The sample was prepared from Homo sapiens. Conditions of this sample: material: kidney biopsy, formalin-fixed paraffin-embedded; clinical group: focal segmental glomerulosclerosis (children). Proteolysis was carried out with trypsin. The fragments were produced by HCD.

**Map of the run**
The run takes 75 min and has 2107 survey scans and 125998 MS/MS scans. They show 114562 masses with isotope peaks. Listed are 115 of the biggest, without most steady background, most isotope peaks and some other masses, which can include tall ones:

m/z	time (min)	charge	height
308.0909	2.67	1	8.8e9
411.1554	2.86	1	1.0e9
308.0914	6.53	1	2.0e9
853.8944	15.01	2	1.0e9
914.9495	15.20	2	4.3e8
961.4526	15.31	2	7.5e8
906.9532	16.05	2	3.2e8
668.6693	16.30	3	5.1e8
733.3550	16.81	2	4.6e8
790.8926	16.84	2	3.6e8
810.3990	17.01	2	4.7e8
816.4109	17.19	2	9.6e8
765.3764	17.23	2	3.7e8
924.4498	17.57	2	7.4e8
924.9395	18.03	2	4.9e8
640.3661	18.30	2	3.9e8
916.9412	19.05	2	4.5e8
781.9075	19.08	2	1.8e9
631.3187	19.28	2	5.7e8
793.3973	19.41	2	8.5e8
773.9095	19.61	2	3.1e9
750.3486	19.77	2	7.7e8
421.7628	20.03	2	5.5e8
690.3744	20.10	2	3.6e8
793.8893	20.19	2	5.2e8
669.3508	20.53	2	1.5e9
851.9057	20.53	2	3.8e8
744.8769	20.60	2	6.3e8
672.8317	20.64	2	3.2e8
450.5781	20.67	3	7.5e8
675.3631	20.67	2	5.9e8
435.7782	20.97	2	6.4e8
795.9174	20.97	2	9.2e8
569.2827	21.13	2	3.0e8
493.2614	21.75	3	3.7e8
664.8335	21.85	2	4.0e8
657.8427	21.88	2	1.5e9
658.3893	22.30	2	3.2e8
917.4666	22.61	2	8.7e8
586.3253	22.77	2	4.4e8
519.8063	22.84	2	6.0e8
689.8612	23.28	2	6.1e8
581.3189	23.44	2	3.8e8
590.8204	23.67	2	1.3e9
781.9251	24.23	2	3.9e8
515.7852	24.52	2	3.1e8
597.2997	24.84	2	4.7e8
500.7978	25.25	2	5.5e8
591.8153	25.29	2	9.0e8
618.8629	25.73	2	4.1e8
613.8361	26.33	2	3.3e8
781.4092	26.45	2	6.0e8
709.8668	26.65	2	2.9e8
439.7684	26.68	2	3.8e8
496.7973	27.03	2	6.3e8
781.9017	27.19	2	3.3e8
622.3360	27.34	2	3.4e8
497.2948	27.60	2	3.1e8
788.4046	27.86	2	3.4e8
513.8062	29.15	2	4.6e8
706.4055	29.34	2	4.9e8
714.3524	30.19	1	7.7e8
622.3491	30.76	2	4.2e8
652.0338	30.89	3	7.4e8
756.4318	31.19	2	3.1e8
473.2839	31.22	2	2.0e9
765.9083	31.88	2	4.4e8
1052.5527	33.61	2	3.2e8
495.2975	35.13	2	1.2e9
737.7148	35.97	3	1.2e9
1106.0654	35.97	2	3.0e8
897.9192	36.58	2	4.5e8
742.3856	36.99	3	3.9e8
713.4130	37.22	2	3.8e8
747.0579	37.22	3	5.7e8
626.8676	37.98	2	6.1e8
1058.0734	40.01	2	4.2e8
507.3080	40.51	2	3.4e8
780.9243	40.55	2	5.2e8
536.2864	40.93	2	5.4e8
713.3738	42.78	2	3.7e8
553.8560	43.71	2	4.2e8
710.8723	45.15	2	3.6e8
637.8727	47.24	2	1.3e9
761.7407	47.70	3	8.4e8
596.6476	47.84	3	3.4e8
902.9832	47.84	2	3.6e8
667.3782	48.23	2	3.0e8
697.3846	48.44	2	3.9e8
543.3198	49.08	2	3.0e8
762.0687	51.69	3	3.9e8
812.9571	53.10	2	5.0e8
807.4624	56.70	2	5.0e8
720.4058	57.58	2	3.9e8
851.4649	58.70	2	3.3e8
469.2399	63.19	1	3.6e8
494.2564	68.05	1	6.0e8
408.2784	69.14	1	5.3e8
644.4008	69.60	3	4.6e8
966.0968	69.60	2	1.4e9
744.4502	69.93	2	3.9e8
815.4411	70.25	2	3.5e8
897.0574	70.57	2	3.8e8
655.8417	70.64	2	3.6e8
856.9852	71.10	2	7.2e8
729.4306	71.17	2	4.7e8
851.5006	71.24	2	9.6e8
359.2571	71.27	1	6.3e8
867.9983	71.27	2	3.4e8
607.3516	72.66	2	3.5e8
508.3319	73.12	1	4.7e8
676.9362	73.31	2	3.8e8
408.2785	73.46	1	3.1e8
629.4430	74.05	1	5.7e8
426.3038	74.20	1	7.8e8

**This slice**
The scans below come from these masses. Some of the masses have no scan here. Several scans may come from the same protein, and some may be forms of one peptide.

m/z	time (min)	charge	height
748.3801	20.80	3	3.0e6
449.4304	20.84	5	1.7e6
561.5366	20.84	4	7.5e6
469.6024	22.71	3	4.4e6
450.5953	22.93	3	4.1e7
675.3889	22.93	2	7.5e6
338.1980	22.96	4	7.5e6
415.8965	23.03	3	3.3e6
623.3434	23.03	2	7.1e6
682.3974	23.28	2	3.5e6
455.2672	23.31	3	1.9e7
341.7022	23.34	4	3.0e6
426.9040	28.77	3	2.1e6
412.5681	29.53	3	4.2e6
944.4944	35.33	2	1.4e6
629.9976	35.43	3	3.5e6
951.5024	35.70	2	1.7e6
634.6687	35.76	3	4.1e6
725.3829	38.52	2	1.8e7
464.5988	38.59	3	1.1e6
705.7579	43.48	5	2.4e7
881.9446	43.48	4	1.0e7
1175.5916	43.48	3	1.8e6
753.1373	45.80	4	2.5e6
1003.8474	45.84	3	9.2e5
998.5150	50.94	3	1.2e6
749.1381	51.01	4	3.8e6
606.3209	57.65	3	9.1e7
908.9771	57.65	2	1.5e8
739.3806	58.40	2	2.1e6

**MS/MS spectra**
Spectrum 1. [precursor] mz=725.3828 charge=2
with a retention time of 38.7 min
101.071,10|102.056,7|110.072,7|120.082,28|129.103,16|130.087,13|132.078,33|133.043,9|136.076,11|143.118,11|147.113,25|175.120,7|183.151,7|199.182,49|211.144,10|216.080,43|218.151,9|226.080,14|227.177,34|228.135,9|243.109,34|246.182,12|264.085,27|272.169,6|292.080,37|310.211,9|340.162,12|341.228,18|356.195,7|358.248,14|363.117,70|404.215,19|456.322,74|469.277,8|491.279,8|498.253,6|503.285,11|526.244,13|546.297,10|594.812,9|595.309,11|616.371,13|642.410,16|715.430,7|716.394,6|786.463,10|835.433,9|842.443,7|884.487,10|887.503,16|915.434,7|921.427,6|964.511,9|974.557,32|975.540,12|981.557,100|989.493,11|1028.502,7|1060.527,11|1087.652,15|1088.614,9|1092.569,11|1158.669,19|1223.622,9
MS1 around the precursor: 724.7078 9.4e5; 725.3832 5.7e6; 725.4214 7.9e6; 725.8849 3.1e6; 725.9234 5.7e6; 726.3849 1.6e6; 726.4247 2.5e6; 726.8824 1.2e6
Best match: C(+57.02)MALSTAVLVGEAK
ID confidence: 99%
Other contenders: none
From: Methylmalonate-semialdehyde/malonate-semialdehyde dehydrogenase [acylating], mitochondrial (ALDH6A1, Q02252)
Explained peaks: y1 (147.113) | y2 (218.151) | y4 (404.215) | y5 (503.285) | y6 (616.371) | y7 (715.430) | y8 (786.463) | y10 (974.557) | y11 (1087.652) | y12 (1158.669) | b2 (292.080) | b3 (363.117) | y1-H2O (129.103) | y1-NH3 (130.087) | a1 (133.043) | a2 (264.085) | imm(E) (102.056)

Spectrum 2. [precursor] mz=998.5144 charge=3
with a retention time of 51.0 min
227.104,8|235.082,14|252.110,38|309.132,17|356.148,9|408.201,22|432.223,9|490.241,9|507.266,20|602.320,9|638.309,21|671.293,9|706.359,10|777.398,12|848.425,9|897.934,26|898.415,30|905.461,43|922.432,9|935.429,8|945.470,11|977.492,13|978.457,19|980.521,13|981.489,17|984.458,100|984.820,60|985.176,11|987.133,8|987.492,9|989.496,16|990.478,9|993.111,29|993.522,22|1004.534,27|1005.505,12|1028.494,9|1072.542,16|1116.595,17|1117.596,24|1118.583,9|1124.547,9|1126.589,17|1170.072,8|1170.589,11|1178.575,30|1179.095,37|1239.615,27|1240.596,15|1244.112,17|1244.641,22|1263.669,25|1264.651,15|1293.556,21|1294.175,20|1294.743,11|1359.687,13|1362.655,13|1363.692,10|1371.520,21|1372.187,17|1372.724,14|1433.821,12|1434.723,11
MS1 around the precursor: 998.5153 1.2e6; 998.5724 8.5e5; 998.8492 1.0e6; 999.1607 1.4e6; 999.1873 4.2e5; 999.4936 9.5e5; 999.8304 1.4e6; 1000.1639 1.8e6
Best match: NHGVVMPD(+14.02)ANKENTLNQLVGAAFGAAGQR
ID confidence: 20%
Other contenders: NHGVVMPDANK(+14.02)ENTLNQLVGAAFGAAGQR (10%)
From: Methylmalonate-semialdehyde/malonate-semialdehyde dehydrogenase [acylating], mitochondrial (ALDH6A1, Q02252), if the peptide is right
Explained peaks for the leading candidate: y7 (706.359) | y8 (777.398) | y9 (848.425) | y10 (905.461) | y11 (1004.534) | y12 (1117.596) | y14 (1359.687) | y24^2 (1244.112) | b2 (252.110) | b3 (309.132) | b4 (408.201) | b5 (507.266) | b6 (638.309) | b9 (935.429) | y11-NH3 (987.492) | y23-NH3^2 (1170.072) | b2-NH3 (235.082) | b5-NH3 (490.241)

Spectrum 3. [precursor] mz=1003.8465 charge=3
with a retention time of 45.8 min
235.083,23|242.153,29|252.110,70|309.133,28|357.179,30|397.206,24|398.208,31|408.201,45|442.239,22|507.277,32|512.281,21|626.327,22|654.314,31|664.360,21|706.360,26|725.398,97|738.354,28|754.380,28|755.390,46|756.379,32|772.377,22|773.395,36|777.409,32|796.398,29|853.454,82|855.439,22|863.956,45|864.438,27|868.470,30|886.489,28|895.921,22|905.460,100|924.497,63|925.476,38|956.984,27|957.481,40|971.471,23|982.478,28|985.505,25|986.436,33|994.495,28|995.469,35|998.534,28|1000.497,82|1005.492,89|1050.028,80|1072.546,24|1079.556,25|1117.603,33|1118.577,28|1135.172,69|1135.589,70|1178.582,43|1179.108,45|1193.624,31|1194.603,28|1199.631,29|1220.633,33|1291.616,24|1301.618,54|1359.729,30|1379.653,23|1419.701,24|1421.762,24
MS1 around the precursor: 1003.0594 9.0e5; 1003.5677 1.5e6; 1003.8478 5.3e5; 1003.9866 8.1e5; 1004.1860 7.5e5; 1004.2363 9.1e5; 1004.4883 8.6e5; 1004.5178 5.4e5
Best match: NHGVVM(+15.99)PDANK(+14.02)ENTLNQLVGAAFGAAGQR
ID confidence: 20%
Other contenders: NHGVVM(+15.99)PDANKE(+14.02)NTLNQLVGAAFGAAGQR (10%); NHGVVM(+15.99)PD(+14.02)ANKENTLNQLVGAAFGAAGQR (5%)
From: Methylmalonate-semialdehyde/malonate-semialdehyde dehydrogenase [acylating], mitochondrial (ALDH6A1, Q02252), if the peptide is right
Explained peaks for the leading candidate: y7 (706.360) | y8 (777.409) | y10 (905.460) | y12 (1117.603) | y14 (1359.729) | y21^2 (1072.546) | y23^2 (1178.582) | b2 (252.110) | b3 (309.133) | b4 (408.201) | b5 (507.277) | b6 (654.314) | b2-NH3 (235.083) | b18-H2O^2 (994.495)

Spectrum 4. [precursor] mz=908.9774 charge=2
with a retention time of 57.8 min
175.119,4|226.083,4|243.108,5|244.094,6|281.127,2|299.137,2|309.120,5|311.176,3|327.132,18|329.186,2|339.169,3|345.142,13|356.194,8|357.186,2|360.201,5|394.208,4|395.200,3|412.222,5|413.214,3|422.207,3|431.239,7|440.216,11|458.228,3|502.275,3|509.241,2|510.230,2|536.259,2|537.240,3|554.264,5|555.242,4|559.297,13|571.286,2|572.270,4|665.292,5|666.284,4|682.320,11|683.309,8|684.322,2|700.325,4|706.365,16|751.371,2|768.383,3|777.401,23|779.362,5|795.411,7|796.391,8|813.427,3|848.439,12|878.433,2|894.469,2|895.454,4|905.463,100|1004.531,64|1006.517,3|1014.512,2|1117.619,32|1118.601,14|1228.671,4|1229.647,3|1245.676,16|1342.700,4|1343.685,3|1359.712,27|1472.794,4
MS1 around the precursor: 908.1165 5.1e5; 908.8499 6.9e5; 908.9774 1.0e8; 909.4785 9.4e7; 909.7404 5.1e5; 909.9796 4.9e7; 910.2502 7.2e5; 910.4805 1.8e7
Best match: ENTLNQLVGAAFGAAGQR
ID confidence: 99%
Other contenders: none
From: Methylmalonate-semialdehyde/malonate-semialdehyde dehydrogenase [acylating], mitochondrial (ALDH6A1, Q02252)
Explained peaks: y1 (175.119) | y3 (360.201) | y4 (431.239) | y5 (502.275) | y6 (559.297) | y7 (706.365) | y8 (777.401) | y9 (848.439) | y10 (905.463) | y11 (1004.531) | y12 (1117.619) | y13 (1245.676) | y14 (1359.712) | y15 (1472.794) | b2 (244.094) | b3 (345.142) | b4 (458.228) | b5 (572.270) | b6 (700.325) | y14-NH3 (1342.700) | b2-H2O (226.083) | b3-H2O (327.132) | b4-H2O (440.216) | b5-H2O (554.264) | b5-NH3 (555.242) | b6-H2O (682.320) | b6-NH3 (683.309) | b7-H2O (795.411) | b7-NH3 (796.391) | b8-H2O (894.469) | b8-NH3 (895.454) | int NQ (243.108) | int NTL (329.186) | int LNQ (356.194)

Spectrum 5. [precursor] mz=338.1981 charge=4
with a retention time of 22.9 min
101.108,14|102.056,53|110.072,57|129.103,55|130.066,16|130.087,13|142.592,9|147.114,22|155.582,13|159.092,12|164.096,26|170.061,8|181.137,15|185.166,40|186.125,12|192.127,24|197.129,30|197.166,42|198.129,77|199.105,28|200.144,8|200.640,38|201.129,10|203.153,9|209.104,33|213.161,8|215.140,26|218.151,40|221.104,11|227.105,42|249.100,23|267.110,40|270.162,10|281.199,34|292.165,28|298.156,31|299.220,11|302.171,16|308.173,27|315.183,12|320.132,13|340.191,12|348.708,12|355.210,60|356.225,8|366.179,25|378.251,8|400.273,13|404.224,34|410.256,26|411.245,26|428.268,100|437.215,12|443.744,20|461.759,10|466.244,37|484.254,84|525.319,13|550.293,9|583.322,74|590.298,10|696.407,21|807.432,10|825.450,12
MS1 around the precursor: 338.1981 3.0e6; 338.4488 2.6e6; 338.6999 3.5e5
Best match: KWLPELVEHAK
ID confidence: 99%
Other contenders: none
From: Methylmalonate-semialdehyde/malonate-semialdehyde dehydrogenase [acylating], mitochondrial (ALDH6A1, Q02252)
Explained peaks: y1 (147.114) | y2 (218.151) | y3 (355.210) | y4 (484.254) | y5 (583.322) | y5^2 (292.165) | y6 (696.407) | y6^2 (348.708) | y7 (825.450) | y8^2 (461.759) | y8^3 (308.173) | b2 (315.183) | b3 (428.268) | b4 (525.319) | y1-H2O (129.103) | y1-NH3 (130.087) | y4-H2O (466.244) | y6-NH3^2 (340.191) | y7-H2O^2 (404.224) | b2-NH3 (298.156) | b3-H2O (410.256) | b3-NH3 (411.245) | a1 (101.108) | a3 (400.273) | int LV-CO (185.166) | int HA (209.104) | int LV (213.161) | int PE (227.105) | int EH-H2O (249.100) | int EH (267.110) | int VEH (366.179) | int VEHA (437.215) | imm(E) (102.056) | imm(H) (110.072) | imm(W) (159.092)

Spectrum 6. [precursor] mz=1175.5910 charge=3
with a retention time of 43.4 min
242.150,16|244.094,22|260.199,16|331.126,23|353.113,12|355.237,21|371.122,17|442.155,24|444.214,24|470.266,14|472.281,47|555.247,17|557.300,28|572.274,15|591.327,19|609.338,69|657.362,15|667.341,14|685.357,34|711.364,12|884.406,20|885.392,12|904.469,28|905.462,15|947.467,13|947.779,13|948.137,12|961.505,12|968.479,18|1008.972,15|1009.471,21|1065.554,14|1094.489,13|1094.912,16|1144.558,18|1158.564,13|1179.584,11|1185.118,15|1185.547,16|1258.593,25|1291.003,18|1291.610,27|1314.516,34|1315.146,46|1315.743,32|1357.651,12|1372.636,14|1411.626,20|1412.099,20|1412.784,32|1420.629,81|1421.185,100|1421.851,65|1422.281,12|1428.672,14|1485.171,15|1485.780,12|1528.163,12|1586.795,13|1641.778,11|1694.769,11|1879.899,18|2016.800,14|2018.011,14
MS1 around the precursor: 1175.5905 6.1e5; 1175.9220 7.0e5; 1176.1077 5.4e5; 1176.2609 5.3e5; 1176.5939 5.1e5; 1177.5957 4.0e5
Best match: LLQDSGAPDGTLNIIHGQHEAVNFIC(+57.02)DHPDIK
ID confidence: 90%
Other contenders: none
From: Methylmalonate-semialdehyde/malonate-semialdehyde dehydrogenase [acylating], mitochondrial (ALDH6A1, Q02252)
Explained peaks: y2 (260.199) | y4 (472.281) | y5 (609.338) | y7 (884.406) | y9 (1144.558) | y10 (1258.593) | y11 (1357.651) | y16 (1879.899) | y17^2 (1008.972) | b3 (355.237) | b4 (470.266) | b5 (557.300) | b7 (685.357) | y5-H2O (591.327) | b7-H2O (667.341) | a7 (657.362) | int QDS (331.126) | int LQDS (444.214) | y17^2+i (1009.471)

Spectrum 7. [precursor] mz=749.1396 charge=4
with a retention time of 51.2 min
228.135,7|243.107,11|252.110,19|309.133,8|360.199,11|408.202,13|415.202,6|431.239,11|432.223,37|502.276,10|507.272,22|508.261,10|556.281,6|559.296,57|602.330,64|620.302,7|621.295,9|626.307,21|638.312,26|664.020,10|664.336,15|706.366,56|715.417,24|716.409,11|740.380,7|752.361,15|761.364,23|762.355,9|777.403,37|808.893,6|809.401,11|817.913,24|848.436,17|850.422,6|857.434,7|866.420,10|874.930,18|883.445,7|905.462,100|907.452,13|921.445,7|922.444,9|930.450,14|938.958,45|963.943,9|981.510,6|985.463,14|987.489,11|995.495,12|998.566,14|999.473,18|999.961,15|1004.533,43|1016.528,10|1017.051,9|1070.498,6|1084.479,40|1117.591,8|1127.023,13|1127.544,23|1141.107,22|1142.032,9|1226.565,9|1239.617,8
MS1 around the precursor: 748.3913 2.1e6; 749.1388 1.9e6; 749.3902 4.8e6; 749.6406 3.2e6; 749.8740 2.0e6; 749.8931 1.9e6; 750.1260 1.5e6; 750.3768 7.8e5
Best match: unknown

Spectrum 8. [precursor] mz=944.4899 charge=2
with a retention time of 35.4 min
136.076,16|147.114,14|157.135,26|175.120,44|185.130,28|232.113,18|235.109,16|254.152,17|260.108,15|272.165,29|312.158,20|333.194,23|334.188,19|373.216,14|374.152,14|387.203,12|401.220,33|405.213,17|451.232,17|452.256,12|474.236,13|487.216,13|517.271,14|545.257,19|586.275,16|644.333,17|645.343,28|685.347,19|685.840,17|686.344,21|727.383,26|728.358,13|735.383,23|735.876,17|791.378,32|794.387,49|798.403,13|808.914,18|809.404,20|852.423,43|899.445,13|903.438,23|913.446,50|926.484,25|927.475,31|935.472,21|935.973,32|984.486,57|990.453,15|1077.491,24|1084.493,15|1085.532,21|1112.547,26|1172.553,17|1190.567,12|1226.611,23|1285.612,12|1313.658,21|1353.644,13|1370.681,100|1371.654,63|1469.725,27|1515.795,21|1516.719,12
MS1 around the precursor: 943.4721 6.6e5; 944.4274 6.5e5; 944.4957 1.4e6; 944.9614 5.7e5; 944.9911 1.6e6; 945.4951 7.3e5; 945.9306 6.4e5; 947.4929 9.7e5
Best match: AISFVGSNKAGEYIFER
ID confidence: 99%
Other contenders: none
From: Methylmalonate-semialdehyde/malonate-semialdehyde dehydrogenase [acylating], mitochondrial (ALDH6A1, Q02252)
Explained peaks: y1 (175.120) | y3 (451.232) | y5 (727.383) | y7 (913.446) | y8 (984.486) | y10 (1226.611) | y11 (1313.658) | y12 (1370.681) | y12^2 (685.840) | y13^2 (735.383) | y14^2 (808.914) | y15^2 (852.423) | b2 (185.130) | b3 (272.165) | y12-NH3 (1353.644) | b3-H2O (254.152) | b4-H2O (401.220) | a2 (157.135) | precursor-NH3^2 (935.973) | int SF (235.109) | int GSNK (387.203) | imm(Y) (136.076) | y12^2+i (686.344)

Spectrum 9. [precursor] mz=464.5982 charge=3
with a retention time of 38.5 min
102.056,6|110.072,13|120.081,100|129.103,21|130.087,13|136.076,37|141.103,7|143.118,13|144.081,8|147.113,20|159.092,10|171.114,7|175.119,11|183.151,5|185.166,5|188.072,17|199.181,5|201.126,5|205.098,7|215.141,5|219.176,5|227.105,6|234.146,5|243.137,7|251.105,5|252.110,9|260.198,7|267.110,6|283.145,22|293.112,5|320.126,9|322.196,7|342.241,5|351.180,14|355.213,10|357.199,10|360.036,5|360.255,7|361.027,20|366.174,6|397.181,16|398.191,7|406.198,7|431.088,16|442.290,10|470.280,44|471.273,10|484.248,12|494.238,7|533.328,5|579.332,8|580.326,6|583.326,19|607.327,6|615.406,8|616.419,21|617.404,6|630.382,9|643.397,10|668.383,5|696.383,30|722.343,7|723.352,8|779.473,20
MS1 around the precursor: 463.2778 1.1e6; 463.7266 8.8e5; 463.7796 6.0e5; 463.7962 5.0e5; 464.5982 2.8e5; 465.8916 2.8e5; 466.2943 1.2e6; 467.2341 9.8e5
Best match: (+42.01)-KWLPELVEHAK
ID confidence: 45%
Other contenders: K(+42.01)WLPELVEHAK (40%)
From: Methylmalonate-semialdehyde/malonate-semialdehyde dehydrogenase [acylating], mitochondrial (ALDH6A1, Q02252)
Explained peaks for the leading candidate: y1 (147.113) | y3 (355.213) | y4 (484.248) | y5 (583.326) | b1 (171.114) | b2 (357.199) | b3 (470.280) | b5 (696.383) | y1-H2O (129.103) | y1-NH3 (130.087) | y2-NH3 (201.126) | a1 (143.118) | a3 (442.290) | a5 (668.383) | imm(E) (102.056) | imm(H) (110.072) | imm(W) (159.092)

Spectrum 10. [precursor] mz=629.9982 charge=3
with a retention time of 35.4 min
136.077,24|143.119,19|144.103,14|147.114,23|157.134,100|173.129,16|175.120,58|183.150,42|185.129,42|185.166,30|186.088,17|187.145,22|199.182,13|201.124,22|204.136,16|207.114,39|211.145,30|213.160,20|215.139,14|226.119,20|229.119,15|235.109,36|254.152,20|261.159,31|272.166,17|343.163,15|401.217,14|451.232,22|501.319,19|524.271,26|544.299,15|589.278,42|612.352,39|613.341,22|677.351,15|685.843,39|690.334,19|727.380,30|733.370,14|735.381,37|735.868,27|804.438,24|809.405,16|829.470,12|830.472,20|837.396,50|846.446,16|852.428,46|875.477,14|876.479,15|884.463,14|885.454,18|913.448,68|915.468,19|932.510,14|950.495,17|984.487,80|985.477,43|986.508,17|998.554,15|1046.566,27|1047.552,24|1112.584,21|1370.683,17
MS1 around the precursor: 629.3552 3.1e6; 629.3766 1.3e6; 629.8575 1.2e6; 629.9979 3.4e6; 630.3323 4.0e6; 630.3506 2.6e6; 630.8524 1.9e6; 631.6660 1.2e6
The same neutral mass as scan 8, in a different charge state and at about the same time. The peaks in common include scan 8's y3, y5, y7, y8, y12, y12^2, y13^2 and y15^2.
Best match: AISFVGSNKAGEYIFER
ID confidence: 99%
Other contenders: none
From: Methylmalonate-semialdehyde/malonate-semialdehyde dehydrogenase [acylating], mitochondrial (ALDH6A1, Q02252)
Explained peaks: y1 (175.120) | y3 (451.232) | y3^2 (226.119) | y5 (727.380) | y7 (913.448) | y8 (984.487) | y9 (1112.584) | y12 (1370.683) | y12^2 (685.843) | y13^2 (735.381) | y15^2 (852.428) | b2 (185.129) | b3 (272.166) | b3-H2O (254.152) | b4-H2O (401.217) | a2 (157.134) | imm(Y) (136.077)

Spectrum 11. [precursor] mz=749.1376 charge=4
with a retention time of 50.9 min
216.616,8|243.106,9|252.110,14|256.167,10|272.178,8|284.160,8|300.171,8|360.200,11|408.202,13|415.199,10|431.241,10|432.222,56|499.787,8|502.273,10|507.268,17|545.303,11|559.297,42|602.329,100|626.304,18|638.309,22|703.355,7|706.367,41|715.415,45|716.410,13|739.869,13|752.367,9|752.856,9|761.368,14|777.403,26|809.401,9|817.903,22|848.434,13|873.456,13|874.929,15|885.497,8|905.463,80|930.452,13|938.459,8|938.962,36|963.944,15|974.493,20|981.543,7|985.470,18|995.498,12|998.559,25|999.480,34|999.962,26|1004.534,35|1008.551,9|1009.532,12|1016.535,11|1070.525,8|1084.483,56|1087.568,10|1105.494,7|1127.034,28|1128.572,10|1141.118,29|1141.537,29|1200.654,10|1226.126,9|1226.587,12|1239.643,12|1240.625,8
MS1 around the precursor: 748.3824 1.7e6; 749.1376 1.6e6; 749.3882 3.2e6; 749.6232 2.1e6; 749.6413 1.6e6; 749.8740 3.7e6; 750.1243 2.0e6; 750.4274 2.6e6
Relative to scan 4, this peptide measures about 1176.58 Da heavier. Shared peaks include scan 4's y4, y5, y6, y7, y8, y9, y10 and y11.
Best match: NHGVVMPDANK(+14.02)ENTLNQLVGAAFGAAGQR
ID confidence: 50%
Other contenders: NHGVVMPDANKE(+14.02)NTLNQLVGAAFGAAGQR (20%); NHGVVMPD(+14.02)ANKENTLNQLVGAAFGAAGQR (15%)
From: Methylmalonate-semialdehyde/malonate-semialdehyde dehydrogenase [acylating], mitochondrial (ALDH6A1, Q02252)
Explained peaks for the leading candidate: y3 (360.200) | y4 (431.241) | y5 (502.273) | y6 (559.297) | y7 (706.367) | y8 (777.403) | y9 (848.434) | y10 (905.463) | y11 (1004.534) | b2 (252.110) | b4 (408.202) | b5 (507.268) | b6 (638.309) | b14^2 (761.368) | b15^2 (817.903) | b16^2 (874.929) | b17^2 (938.962) | b17^3 (626.304) | b18^2 (995.498) | b14-H2O^2 (752.367) | b14-NH3^2 (752.856) | b15-NH3^2 (809.401) | b17-NH3^2 (930.452) | int GVV (256.167)

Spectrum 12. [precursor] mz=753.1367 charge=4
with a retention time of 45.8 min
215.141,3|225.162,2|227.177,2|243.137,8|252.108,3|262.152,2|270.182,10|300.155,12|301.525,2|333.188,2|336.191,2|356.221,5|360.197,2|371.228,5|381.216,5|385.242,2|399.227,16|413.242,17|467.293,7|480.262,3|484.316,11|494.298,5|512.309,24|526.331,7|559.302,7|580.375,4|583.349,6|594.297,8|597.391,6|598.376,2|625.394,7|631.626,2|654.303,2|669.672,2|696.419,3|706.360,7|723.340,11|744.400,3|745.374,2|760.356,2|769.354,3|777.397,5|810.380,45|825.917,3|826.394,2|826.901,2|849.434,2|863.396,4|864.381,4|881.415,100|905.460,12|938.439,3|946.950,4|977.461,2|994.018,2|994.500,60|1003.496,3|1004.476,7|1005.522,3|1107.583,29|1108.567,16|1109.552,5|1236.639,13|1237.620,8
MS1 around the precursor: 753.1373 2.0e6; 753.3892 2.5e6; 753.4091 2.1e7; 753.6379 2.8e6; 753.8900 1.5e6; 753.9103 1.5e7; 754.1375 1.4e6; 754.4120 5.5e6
Best match: NHGVVM(+15.99)PDANK(+14.02)ENTLNQLVGAAFGAAGQR
ID confidence: 20%
Other contenders: NHGVVM(+15.99)PDANKE(+14.02)NTLNQLVGAAFGAAGQR (10%); NHGVVM(+15.99)PD(+14.02)ANKENTLNQLVGAAFGAAGQR (5%)
From: Methylmalonate-semialdehyde/malonate-semialdehyde dehydrogenase [acylating], mitochondrial (ALDH6A1, Q02252), if the peptide is right
Explained peaks for the leading candidate: y3 (360.197) | y6 (559.302) | y7 (706.360) | y8 (777.397) | y10 (905.460) | b2 (252.108) | b6 (654.303) | b14^2 (769.354) | b17^2 (946.950) | b17^3 (631.626) | b18^2 (1003.496) | b14-H2O^2 (760.356) | b17-NH3^2 (938.439) | b18-H2O^2 (994.500) | int LVG (270.182)

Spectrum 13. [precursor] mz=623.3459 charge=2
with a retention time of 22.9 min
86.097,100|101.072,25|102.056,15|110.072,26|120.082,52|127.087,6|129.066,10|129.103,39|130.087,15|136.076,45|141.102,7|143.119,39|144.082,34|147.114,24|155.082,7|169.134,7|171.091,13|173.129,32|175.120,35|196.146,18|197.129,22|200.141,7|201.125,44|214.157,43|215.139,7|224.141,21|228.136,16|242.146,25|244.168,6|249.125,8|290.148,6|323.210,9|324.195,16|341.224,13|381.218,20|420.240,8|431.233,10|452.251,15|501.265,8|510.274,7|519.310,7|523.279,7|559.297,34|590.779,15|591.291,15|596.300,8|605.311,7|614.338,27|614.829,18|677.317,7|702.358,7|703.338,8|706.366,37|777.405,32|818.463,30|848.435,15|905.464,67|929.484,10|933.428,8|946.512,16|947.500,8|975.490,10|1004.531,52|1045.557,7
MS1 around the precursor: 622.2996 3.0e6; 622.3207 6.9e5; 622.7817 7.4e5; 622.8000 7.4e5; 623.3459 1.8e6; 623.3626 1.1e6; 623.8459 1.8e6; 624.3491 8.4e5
Against scan 4, this peptide measures about 571.26 Da lighter. The peaks in common include that scan's y1, y4, y6, y7, y8, y9, y10 and y11.
Best match: QLVGAAFGAAGQR
ID confidence: 99%
Other contenders: none
From: Methylmalonate-semialdehyde/malonate-semialdehyde dehydrogenase [acylating], mitochondrial (ALDH6A1, Q02252)
Explained peaks: y1 (175.120) | y4 (431.233) | y6 (559.297) | y7 (706.366) | y8 (777.405) | y9 (848.435) | y10 (905.464) | y11 (1004.531) | b3 (341.224) | b2-H2O (224.141) | b3-H2O (323.210) | b3-NH3 (324.195) | b4-NH3 (381.218) | b5-NH3 (452.251) | a1 (101.072) | a2 (214.157) | precursor-H2O^2 (614.338) | precursor-NH3^2 (614.829) | int GA (129.066) | int VGA (228.136) | imm(L/I) (86.097) | imm(F) (120.082)

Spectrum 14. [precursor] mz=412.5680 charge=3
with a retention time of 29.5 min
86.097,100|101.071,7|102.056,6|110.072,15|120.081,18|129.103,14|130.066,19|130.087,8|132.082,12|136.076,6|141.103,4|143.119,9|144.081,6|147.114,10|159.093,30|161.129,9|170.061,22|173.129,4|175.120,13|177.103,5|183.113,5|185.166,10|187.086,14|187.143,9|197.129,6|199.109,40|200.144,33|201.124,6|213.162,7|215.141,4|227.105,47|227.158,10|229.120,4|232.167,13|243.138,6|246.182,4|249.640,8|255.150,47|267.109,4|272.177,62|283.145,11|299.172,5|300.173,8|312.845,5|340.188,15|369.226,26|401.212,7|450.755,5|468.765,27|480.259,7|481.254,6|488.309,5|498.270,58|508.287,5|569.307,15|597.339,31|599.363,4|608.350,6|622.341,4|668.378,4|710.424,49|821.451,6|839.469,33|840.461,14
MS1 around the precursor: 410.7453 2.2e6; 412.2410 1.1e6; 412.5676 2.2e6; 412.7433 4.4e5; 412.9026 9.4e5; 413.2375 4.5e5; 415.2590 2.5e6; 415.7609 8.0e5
Best match: none found

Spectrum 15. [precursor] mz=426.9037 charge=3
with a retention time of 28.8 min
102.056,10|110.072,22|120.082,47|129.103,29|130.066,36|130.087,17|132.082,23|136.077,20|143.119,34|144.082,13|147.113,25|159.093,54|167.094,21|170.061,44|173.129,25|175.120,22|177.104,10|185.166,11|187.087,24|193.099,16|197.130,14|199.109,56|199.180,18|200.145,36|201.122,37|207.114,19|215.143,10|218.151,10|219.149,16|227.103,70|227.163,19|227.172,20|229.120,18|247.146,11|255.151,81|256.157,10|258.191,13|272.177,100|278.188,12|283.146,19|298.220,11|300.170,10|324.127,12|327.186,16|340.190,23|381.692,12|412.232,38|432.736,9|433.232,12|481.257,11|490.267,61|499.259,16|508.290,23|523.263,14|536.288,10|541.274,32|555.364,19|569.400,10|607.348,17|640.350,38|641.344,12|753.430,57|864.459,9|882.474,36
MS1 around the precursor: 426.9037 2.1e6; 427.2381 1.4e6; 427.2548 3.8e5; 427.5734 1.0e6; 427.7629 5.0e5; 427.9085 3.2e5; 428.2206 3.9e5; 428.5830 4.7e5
Best match: WLPELVEH(+57.02)AK
ID confidence: 75%
Other contenders: none
From: Methylmalonate-semialdehyde/malonate-semialdehyde dehydrogenase [acylating], mitochondrial (ALDH6A1, Q02252), if the peptide is right
Explained peaks: y1 (147.113) | y2 (218.151) | y3 (412.232) | y4 (541.274) | y5 (640.350) | y6 (753.430) | y7 (882.474) | y8^2 (490.267) | b2 (300.170) | y1-H2O (129.103) | y1-NH3 (130.087) | y2-NH3 (201.122) | y4-H2O (523.263) | y7-H2O (864.459) | y7-H2O^2 (432.736) | y7-NH3^2 (433.232) | y8-H2O^2 (481.257) | a2 (272.177) | int LPE (340.190) | int LVEH(+57.02) (536.288) | imm(E) (102.056) | imm(H) (110.072) | imm(W) (159.093)

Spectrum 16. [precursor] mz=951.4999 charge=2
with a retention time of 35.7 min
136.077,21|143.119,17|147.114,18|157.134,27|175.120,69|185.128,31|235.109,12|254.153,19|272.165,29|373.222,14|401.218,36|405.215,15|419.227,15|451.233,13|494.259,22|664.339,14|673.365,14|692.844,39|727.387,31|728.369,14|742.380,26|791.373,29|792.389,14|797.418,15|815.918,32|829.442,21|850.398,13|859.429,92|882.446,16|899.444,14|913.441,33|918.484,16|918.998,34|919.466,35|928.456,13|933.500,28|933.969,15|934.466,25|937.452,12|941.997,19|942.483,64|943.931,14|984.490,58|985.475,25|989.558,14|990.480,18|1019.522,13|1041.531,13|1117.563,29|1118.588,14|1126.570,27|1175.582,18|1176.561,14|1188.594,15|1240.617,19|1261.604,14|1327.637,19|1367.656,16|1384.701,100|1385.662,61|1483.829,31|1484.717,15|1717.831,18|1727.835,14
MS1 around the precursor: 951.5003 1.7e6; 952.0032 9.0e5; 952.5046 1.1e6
Compared with scan 10, the neutral mass is about 14.01 Da heavier. The peaks in common include scan 10's b2, b3, y1, y3, y5, y7 and y8. Shifted by that mass, divided by the ion's charge: scan 10's y12 to 1384.701, y12^2 to 692.844, y13^2 to 742.380, y15^2 to 859.429.
Best match: AISFVGSNK(+14.02)AGEYIFER
ID confidence: 90%
Other contenders: none
From: Methylmalonate-semialdehyde/malonate-semialdehyde dehydrogenase [acylating], mitochondrial (ALDH6A1, Q02252)
Explained peaks: y1 (175.120) | y3 (451.233) | y5 (727.387) | y7 (913.441) | y8 (984.490) | y9 (1126.570) | y10 (1240.617) | y11^2 (664.339) | y12 (1384.701) | y12^2 (692.844) | y13^2 (742.380) | y14^2 (815.918) | y15 (1717.831) | y15^2 (859.429) | b2 (185.128) | b3 (272.165) | b4 (419.227) | b10 (989.558) | b16 (1727.835) | y12-NH3 (1367.656) | b3-H2O (254.153) | b4-H2O (401.218) | a2 (157.134) | precursor-H2O^2 (942.483) | int SF (235.109) | imm(Y) (136.077)

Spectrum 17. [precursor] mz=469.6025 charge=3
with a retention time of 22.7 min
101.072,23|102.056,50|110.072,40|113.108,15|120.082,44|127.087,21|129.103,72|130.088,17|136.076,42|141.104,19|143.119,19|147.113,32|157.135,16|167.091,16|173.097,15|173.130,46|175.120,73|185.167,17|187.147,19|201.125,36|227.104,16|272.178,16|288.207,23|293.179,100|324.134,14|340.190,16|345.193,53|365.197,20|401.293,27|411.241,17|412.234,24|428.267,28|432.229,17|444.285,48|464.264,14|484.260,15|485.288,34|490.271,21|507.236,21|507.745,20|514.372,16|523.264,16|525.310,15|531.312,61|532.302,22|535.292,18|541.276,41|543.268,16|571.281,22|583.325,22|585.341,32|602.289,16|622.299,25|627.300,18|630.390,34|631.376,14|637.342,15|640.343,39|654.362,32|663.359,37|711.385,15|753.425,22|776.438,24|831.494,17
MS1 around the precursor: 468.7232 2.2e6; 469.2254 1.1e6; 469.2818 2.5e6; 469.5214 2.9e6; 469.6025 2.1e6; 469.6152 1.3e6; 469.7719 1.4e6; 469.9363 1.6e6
Against scan 5, the neutral mass is about 57.02 Da heavier. Recurring here: scan 5's b3, b4 and y1. Moved by the same mass, divided by the ion's charge: that scan's y3 to 412.234, y4 to 541.276, y5 to 640.343, y6 to 753.425, y8^2 to 490.271.
Best match: KWLPELVEH(+57.02)AK
ID confidence: 75%
Other contenders: none
From: Methylmalonate-semialdehyde/malonate-semialdehyde dehydrogenase [acylating], mitochondrial (ALDH6A1, Q02252), if the peptide is right
Explained peaks: y1 (147.113) | y3 (412.234) | y4 (541.276) | y5 (640.343) | y6 (753.425) | y8^2 (490.271) | b3 (428.267) | b4 (525.310) | b5 (654.362) | y1-H2O (129.103) | y1-NH3 (130.088) | y2-NH3 (201.125) | y4-H2O (523.264) | b3-NH3 (411.241) | b5-NH3 (637.342) | int LPE (340.190) | imm(E) (102.056) | imm(H) (110.072)

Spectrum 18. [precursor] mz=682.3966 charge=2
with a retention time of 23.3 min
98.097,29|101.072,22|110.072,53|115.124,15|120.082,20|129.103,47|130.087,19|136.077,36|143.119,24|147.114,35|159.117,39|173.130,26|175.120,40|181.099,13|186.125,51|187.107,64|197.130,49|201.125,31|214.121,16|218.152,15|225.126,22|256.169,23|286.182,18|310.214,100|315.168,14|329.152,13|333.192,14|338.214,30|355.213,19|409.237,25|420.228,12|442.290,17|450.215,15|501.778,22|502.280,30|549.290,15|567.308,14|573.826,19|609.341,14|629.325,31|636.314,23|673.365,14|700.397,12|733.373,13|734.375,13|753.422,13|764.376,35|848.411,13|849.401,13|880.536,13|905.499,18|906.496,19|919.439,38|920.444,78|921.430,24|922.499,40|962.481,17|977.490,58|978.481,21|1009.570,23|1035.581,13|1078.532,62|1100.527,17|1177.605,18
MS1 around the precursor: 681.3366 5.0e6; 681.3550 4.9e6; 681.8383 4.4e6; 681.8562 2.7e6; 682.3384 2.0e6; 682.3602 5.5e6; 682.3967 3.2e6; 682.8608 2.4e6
Compared with scan 5, the neutral mass is about 14.02 Da heavier. The peaks in common include scan 5's y1, y2 and y3. Moved by the same mass: scan 5's b3 to 442.290.
Best match: K(+14.02)WLPELVEHAK
ID confidence: 85%
Other contenders: none
From: Methylmalonate-semialdehyde/malonate-semialdehyde dehydrogenase [acylating], mitochondrial (ALDH6A1, Q02252)
Explained peaks: y1 (147.114) | y2 (218.152) | y3 (355.213) | y8 (922.499) | y9 (1035.581) | b3 (442.290) | b7 (880.536) | b8 (1009.570) | b9^2 (573.826) | b10^2 (609.341) | y1-H2O (129.103) | y1-NH3 (130.087) | y2-NH3 (201.125) | a1 (115.124) | imm(H) (110.072)

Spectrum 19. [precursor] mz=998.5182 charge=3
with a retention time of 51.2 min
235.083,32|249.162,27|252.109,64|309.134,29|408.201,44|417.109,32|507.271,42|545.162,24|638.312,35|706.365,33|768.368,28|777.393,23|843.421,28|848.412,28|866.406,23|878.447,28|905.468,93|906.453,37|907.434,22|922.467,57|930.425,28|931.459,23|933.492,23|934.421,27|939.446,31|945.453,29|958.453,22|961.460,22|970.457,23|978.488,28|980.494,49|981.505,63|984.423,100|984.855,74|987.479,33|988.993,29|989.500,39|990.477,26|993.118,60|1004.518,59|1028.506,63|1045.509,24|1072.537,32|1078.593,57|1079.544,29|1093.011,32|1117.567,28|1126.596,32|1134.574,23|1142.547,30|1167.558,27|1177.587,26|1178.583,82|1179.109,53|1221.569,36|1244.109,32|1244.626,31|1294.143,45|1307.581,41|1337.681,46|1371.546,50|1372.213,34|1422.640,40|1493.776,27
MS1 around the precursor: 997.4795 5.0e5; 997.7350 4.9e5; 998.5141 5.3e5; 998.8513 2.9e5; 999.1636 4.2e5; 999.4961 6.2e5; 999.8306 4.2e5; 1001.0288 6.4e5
Best match: unknown

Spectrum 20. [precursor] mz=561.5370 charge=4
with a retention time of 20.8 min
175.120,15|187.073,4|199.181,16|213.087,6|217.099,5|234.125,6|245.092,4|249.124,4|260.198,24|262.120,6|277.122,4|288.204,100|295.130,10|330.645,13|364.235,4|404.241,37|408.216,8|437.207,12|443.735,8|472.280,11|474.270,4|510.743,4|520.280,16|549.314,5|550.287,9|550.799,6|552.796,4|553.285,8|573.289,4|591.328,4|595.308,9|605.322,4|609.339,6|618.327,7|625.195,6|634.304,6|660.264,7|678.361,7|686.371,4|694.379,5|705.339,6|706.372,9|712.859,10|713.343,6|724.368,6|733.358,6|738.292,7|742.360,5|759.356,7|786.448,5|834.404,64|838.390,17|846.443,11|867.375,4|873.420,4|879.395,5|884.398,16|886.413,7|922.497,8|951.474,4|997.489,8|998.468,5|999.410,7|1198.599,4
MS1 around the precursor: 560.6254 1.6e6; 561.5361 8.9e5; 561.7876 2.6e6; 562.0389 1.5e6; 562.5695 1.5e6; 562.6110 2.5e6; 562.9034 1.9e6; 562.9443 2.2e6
Compared with scan 6, the neutral mass is about 1281.63 Da lighter. The peaks in common include scan 6's y2, y4, y5 and y7.
Best match: IIHGQHEAVNFIC(+57.02)DHPDIK
ID confidence: 99%
Other contenders: none
From: Methylmalonate-semialdehyde/malonate-semialdehyde dehydrogenase [acylating], mitochondrial (ALDH6A1, Q02252)
Explained peaks: y2 (260.198) | y4 (472.280) | y5 (609.339) | y6 (724.368) | y7 (884.398) | y8 (997.489) | b3 (364.235) | b5 (549.314) | b6 (686.371) | b7^2 (408.216) | b8^2 (443.735) | b10^2 (550.287) | b15^2 (886.413) | y5-H2O (591.328) | y7-NH3 (867.375) | a2 (199.181) | int VNFI (474.270)

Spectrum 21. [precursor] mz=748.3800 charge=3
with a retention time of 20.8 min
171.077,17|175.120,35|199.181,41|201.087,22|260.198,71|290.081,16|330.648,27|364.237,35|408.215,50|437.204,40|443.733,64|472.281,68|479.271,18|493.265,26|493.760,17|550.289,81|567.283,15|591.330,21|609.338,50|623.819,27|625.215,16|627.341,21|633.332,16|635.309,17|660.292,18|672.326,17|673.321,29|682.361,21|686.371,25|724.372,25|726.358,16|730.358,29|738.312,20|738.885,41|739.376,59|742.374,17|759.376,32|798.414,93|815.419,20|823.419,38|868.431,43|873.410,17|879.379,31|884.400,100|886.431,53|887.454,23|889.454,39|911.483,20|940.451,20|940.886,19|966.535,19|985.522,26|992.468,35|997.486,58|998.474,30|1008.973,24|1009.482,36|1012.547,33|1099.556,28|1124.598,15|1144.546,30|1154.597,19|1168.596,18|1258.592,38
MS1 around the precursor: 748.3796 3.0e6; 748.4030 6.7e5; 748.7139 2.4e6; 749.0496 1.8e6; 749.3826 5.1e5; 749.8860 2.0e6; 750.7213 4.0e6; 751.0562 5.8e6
Same neutral mass as scan 20, at another charge and at about the same time. Recurring here: that scan's b10^2, b15^2, y2, y4, y5, y6, y7 and y8.
Best match: IIHGQHEAVNFIC(+57.02)DHPDIK
ID confidence: 99%
Other contenders: none
From: Methylmalonate-semialdehyde/malonate-semialdehyde dehydrogenase [acylating], mitochondrial (ALDH6A1, Q02252)
Explained peaks: y2 (260.198) | y4 (472.281) | y5 (609.338) | y6 (724.372) | y7 (884.400) | y8 (997.486) | y9 (1144.546) | y10 (1258.592) | y16^2 (940.451) | y17^2 (1008.973) | b3 (364.237) | b6 (686.371) | b7 (815.419) | b7^2 (408.215) | b8^2 (443.733) | b9 (985.522) | b9^2 (493.265) | b10 (1099.556) | b10^2 (550.289) | b11^2 (623.819) | b15^2 (886.431) | b17^2 (992.468) | y5-H2O (591.330) | b8-H2O (868.431) | a2 (199.181) | precursor-H2O^3 (742.374) | int EA (201.087) | y17^2+i (1009.482)

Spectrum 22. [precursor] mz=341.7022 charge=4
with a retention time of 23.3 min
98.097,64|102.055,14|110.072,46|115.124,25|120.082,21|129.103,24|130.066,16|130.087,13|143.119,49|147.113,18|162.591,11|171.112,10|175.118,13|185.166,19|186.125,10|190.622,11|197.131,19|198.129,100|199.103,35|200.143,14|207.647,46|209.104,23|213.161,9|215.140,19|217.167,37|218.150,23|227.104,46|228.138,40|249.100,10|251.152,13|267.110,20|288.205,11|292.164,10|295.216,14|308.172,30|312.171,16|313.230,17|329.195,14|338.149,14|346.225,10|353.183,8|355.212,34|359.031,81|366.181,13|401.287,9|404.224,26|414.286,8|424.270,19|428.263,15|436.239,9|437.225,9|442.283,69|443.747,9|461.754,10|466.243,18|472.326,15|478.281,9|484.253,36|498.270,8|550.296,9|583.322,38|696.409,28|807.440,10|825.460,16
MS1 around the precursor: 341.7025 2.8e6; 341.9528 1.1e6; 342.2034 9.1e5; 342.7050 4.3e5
The same neutral mass as scan 18, at another charge and at about the same time. Shared peaks include scan 18's b3, y1, y2 and y3.
Best match: K(+14.02)WLPELVEHAK
ID confidence: 90%
Other contenders: none
From: Methylmalonate-semialdehyde/malonate-semialdehyde dehydrogenase [acylating], mitochondrial (ALDH6A1, Q02252)
Explained peaks: y1 (147.113) | y2 (218.150) | y3 (355.212) | y4 (484.253) | y5 (583.322) | y5^2 (292.164) | y6 (696.409) | y7 (825.460) | y8^2 (461.754) | y8^3 (308.172) | b2 (329.195) | b3 (442.283) | y1-H2O (129.103) | y1-NH3 (130.087) | y4-H2O (466.243) | y7-H2O (807.440) | y7-H2O^2 (404.224) | b2-NH3 (312.171) | b3-H2O (424.270) | a1 (115.124) | a3 (414.286) | int EHA (338.149) | int VEH (366.181) | imm(E) (102.055) | imm(H) (110.072)

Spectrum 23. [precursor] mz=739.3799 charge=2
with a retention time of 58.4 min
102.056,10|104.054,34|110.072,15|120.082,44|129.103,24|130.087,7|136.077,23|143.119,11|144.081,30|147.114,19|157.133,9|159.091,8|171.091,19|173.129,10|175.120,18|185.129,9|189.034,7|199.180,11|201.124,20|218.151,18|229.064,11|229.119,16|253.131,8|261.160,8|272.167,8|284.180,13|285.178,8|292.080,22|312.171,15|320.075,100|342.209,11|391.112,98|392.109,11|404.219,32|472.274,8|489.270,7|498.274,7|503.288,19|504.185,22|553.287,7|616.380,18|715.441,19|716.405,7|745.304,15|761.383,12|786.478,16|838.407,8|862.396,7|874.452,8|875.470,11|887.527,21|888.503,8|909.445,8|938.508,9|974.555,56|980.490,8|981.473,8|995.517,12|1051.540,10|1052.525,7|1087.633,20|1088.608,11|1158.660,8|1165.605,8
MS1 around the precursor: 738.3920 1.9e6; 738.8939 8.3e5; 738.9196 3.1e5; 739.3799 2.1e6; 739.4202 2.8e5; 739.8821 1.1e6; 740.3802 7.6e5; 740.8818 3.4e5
Compared with scan 1, the neutral mass is about 27.99 Da heavier. Shared peaks include scan 1's y2, y4, y5, y7, y8, y10, y11 and y12. Shifted by that mass: that scan's b2 to 320.075, b3 to 391.112.
Best match: (+27.99)-C(+57.02)MALSTAVLVGEAK
ID confidence: 90%
Other contenders: none
From: Methylmalonate-semialdehyde/malonate-semialdehyde dehydrogenase [acylating], mitochondrial (ALDH6A1, Q02252)
Explained peaks: y1 (147.114) | y2 (218.151) | y4 (404.219) | y5 (503.288) | y7 (715.441) | y8 (786.478) | y9 (887.527) | y10 (974.555) | y11 (1087.633) | y12 (1158.660) | b1 (189.034) | b2 (320.075) | b3 (391.112) | b8 (862.396) | y1-H2O (129.103) | y1-NH3 (130.087) | y2-NH3 (201.124) | b7-H2O (745.304) | a2 (292.080) | int AL-CO (157.133) | int AL (185.129) | imm(E) (102.056) | imm(M) (104.054)

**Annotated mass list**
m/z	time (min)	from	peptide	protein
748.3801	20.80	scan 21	IIHGQHEAVNFIC(+57.02)DHPDIK	ALDH6A1
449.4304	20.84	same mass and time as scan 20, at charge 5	IIHGQHEAVNFIC(+57.02)DHPDIK	ALDH6A1
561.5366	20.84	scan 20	IIHGQHEAVNFIC(+57.02)DHPDIK	ALDH6A1
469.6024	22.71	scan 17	KWLPELVEH(+57.02)AK (uncertain)	ALDH6A1, if the peptide is right
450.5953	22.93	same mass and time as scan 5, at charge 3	KWLPELVEHAK	ALDH6A1
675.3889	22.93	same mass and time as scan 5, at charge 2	KWLPELVEHAK	ALDH6A1
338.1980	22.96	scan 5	KWLPELVEHAK	ALDH6A1
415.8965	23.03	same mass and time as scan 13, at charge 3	QLVGAAFGAAGQR	ALDH6A1
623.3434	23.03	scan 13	QLVGAAFGAAGQR	ALDH6A1
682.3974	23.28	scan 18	K(+14.02)WLPELVEHAK	ALDH6A1
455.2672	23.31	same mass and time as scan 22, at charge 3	K(+14.02)WLPELVEHAK	ALDH6A1
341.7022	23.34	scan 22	K(+14.02)WLPELVEHAK	ALDH6A1
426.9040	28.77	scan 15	WLPELVEH(+57.02)AK (uncertain)	ALDH6A1, if the peptide is right
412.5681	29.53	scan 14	unassigned	-
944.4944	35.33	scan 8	AISFVGSNKAGEYIFER	ALDH6A1
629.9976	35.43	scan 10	AISFVGSNKAGEYIFER	ALDH6A1
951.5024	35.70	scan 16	AISFVGSNK(+14.02)AGEYIFER	ALDH6A1
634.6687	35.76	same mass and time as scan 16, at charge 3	AISFVGSNK(+14.02)AGEYIFER	ALDH6A1
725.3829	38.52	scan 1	C(+57.02)MALSTAVLVGEAK	ALDH6A1
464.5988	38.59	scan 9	(+42.01)-KWLPELVEHAK (site uncertain)	ALDH6A1
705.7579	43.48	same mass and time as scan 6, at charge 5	LLQDSGAPDGTLNIIHGQHEAVNFIC(+57.02)DHPDIK	ALDH6A1
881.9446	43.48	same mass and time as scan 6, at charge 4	LLQDSGAPDGTLNIIHGQHEAVNFIC(+57.02)DHPDIK	ALDH6A1
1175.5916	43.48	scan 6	LLQDSGAPDGTLNIIHGQHEAVNFIC(+57.02)DHPDIK	ALDH6A1
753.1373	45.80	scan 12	NHGVVM(+15.99)PDANK(+14.02)ENTLNQLVGAAFGAAGQR (only a guess)	ALDH6A1, if the peptide is right
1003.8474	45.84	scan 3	NHGVVM(+15.99)PDANK(+14.02)ENTLNQLVGAAFGAAGQR (only a guess)	ALDH6A1, if the peptide is right
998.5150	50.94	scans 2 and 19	NHGVVMPD(+14.02)ANKENTLNQLVGAAFGAAGQR (only a guess)	ALDH6A1, if the peptide is right
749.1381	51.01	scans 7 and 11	NHGVVMPDANK(+14.02)ENTLNQLVGAAFGAAGQR (site uncertain)	ALDH6A1
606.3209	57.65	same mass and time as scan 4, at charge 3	ENTLNQLVGAAFGAAGQR	ALDH6A1
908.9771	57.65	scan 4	ENTLNQLVGAAFGAAGQR	ALDH6A1
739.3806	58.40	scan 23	(+27.99)-C(+57.02)MALSTAVLVGEAK	ALDH6A1

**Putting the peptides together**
- Scans 1, 4, 5, 6, 8, 9, 10, 11, 13, 16, 18, 20, 21, 22 and 23: 8 peptides of Methylmalonate-semialdehyde/malonate-semialdehyde dehydrogenase [acylating], mitochondrial (ALDH6A1, Q02252). These scans cover residues 224-272 and 288-341 of its 535 residues. Scans 2, 3, 12, 15 and 17 may belong here too.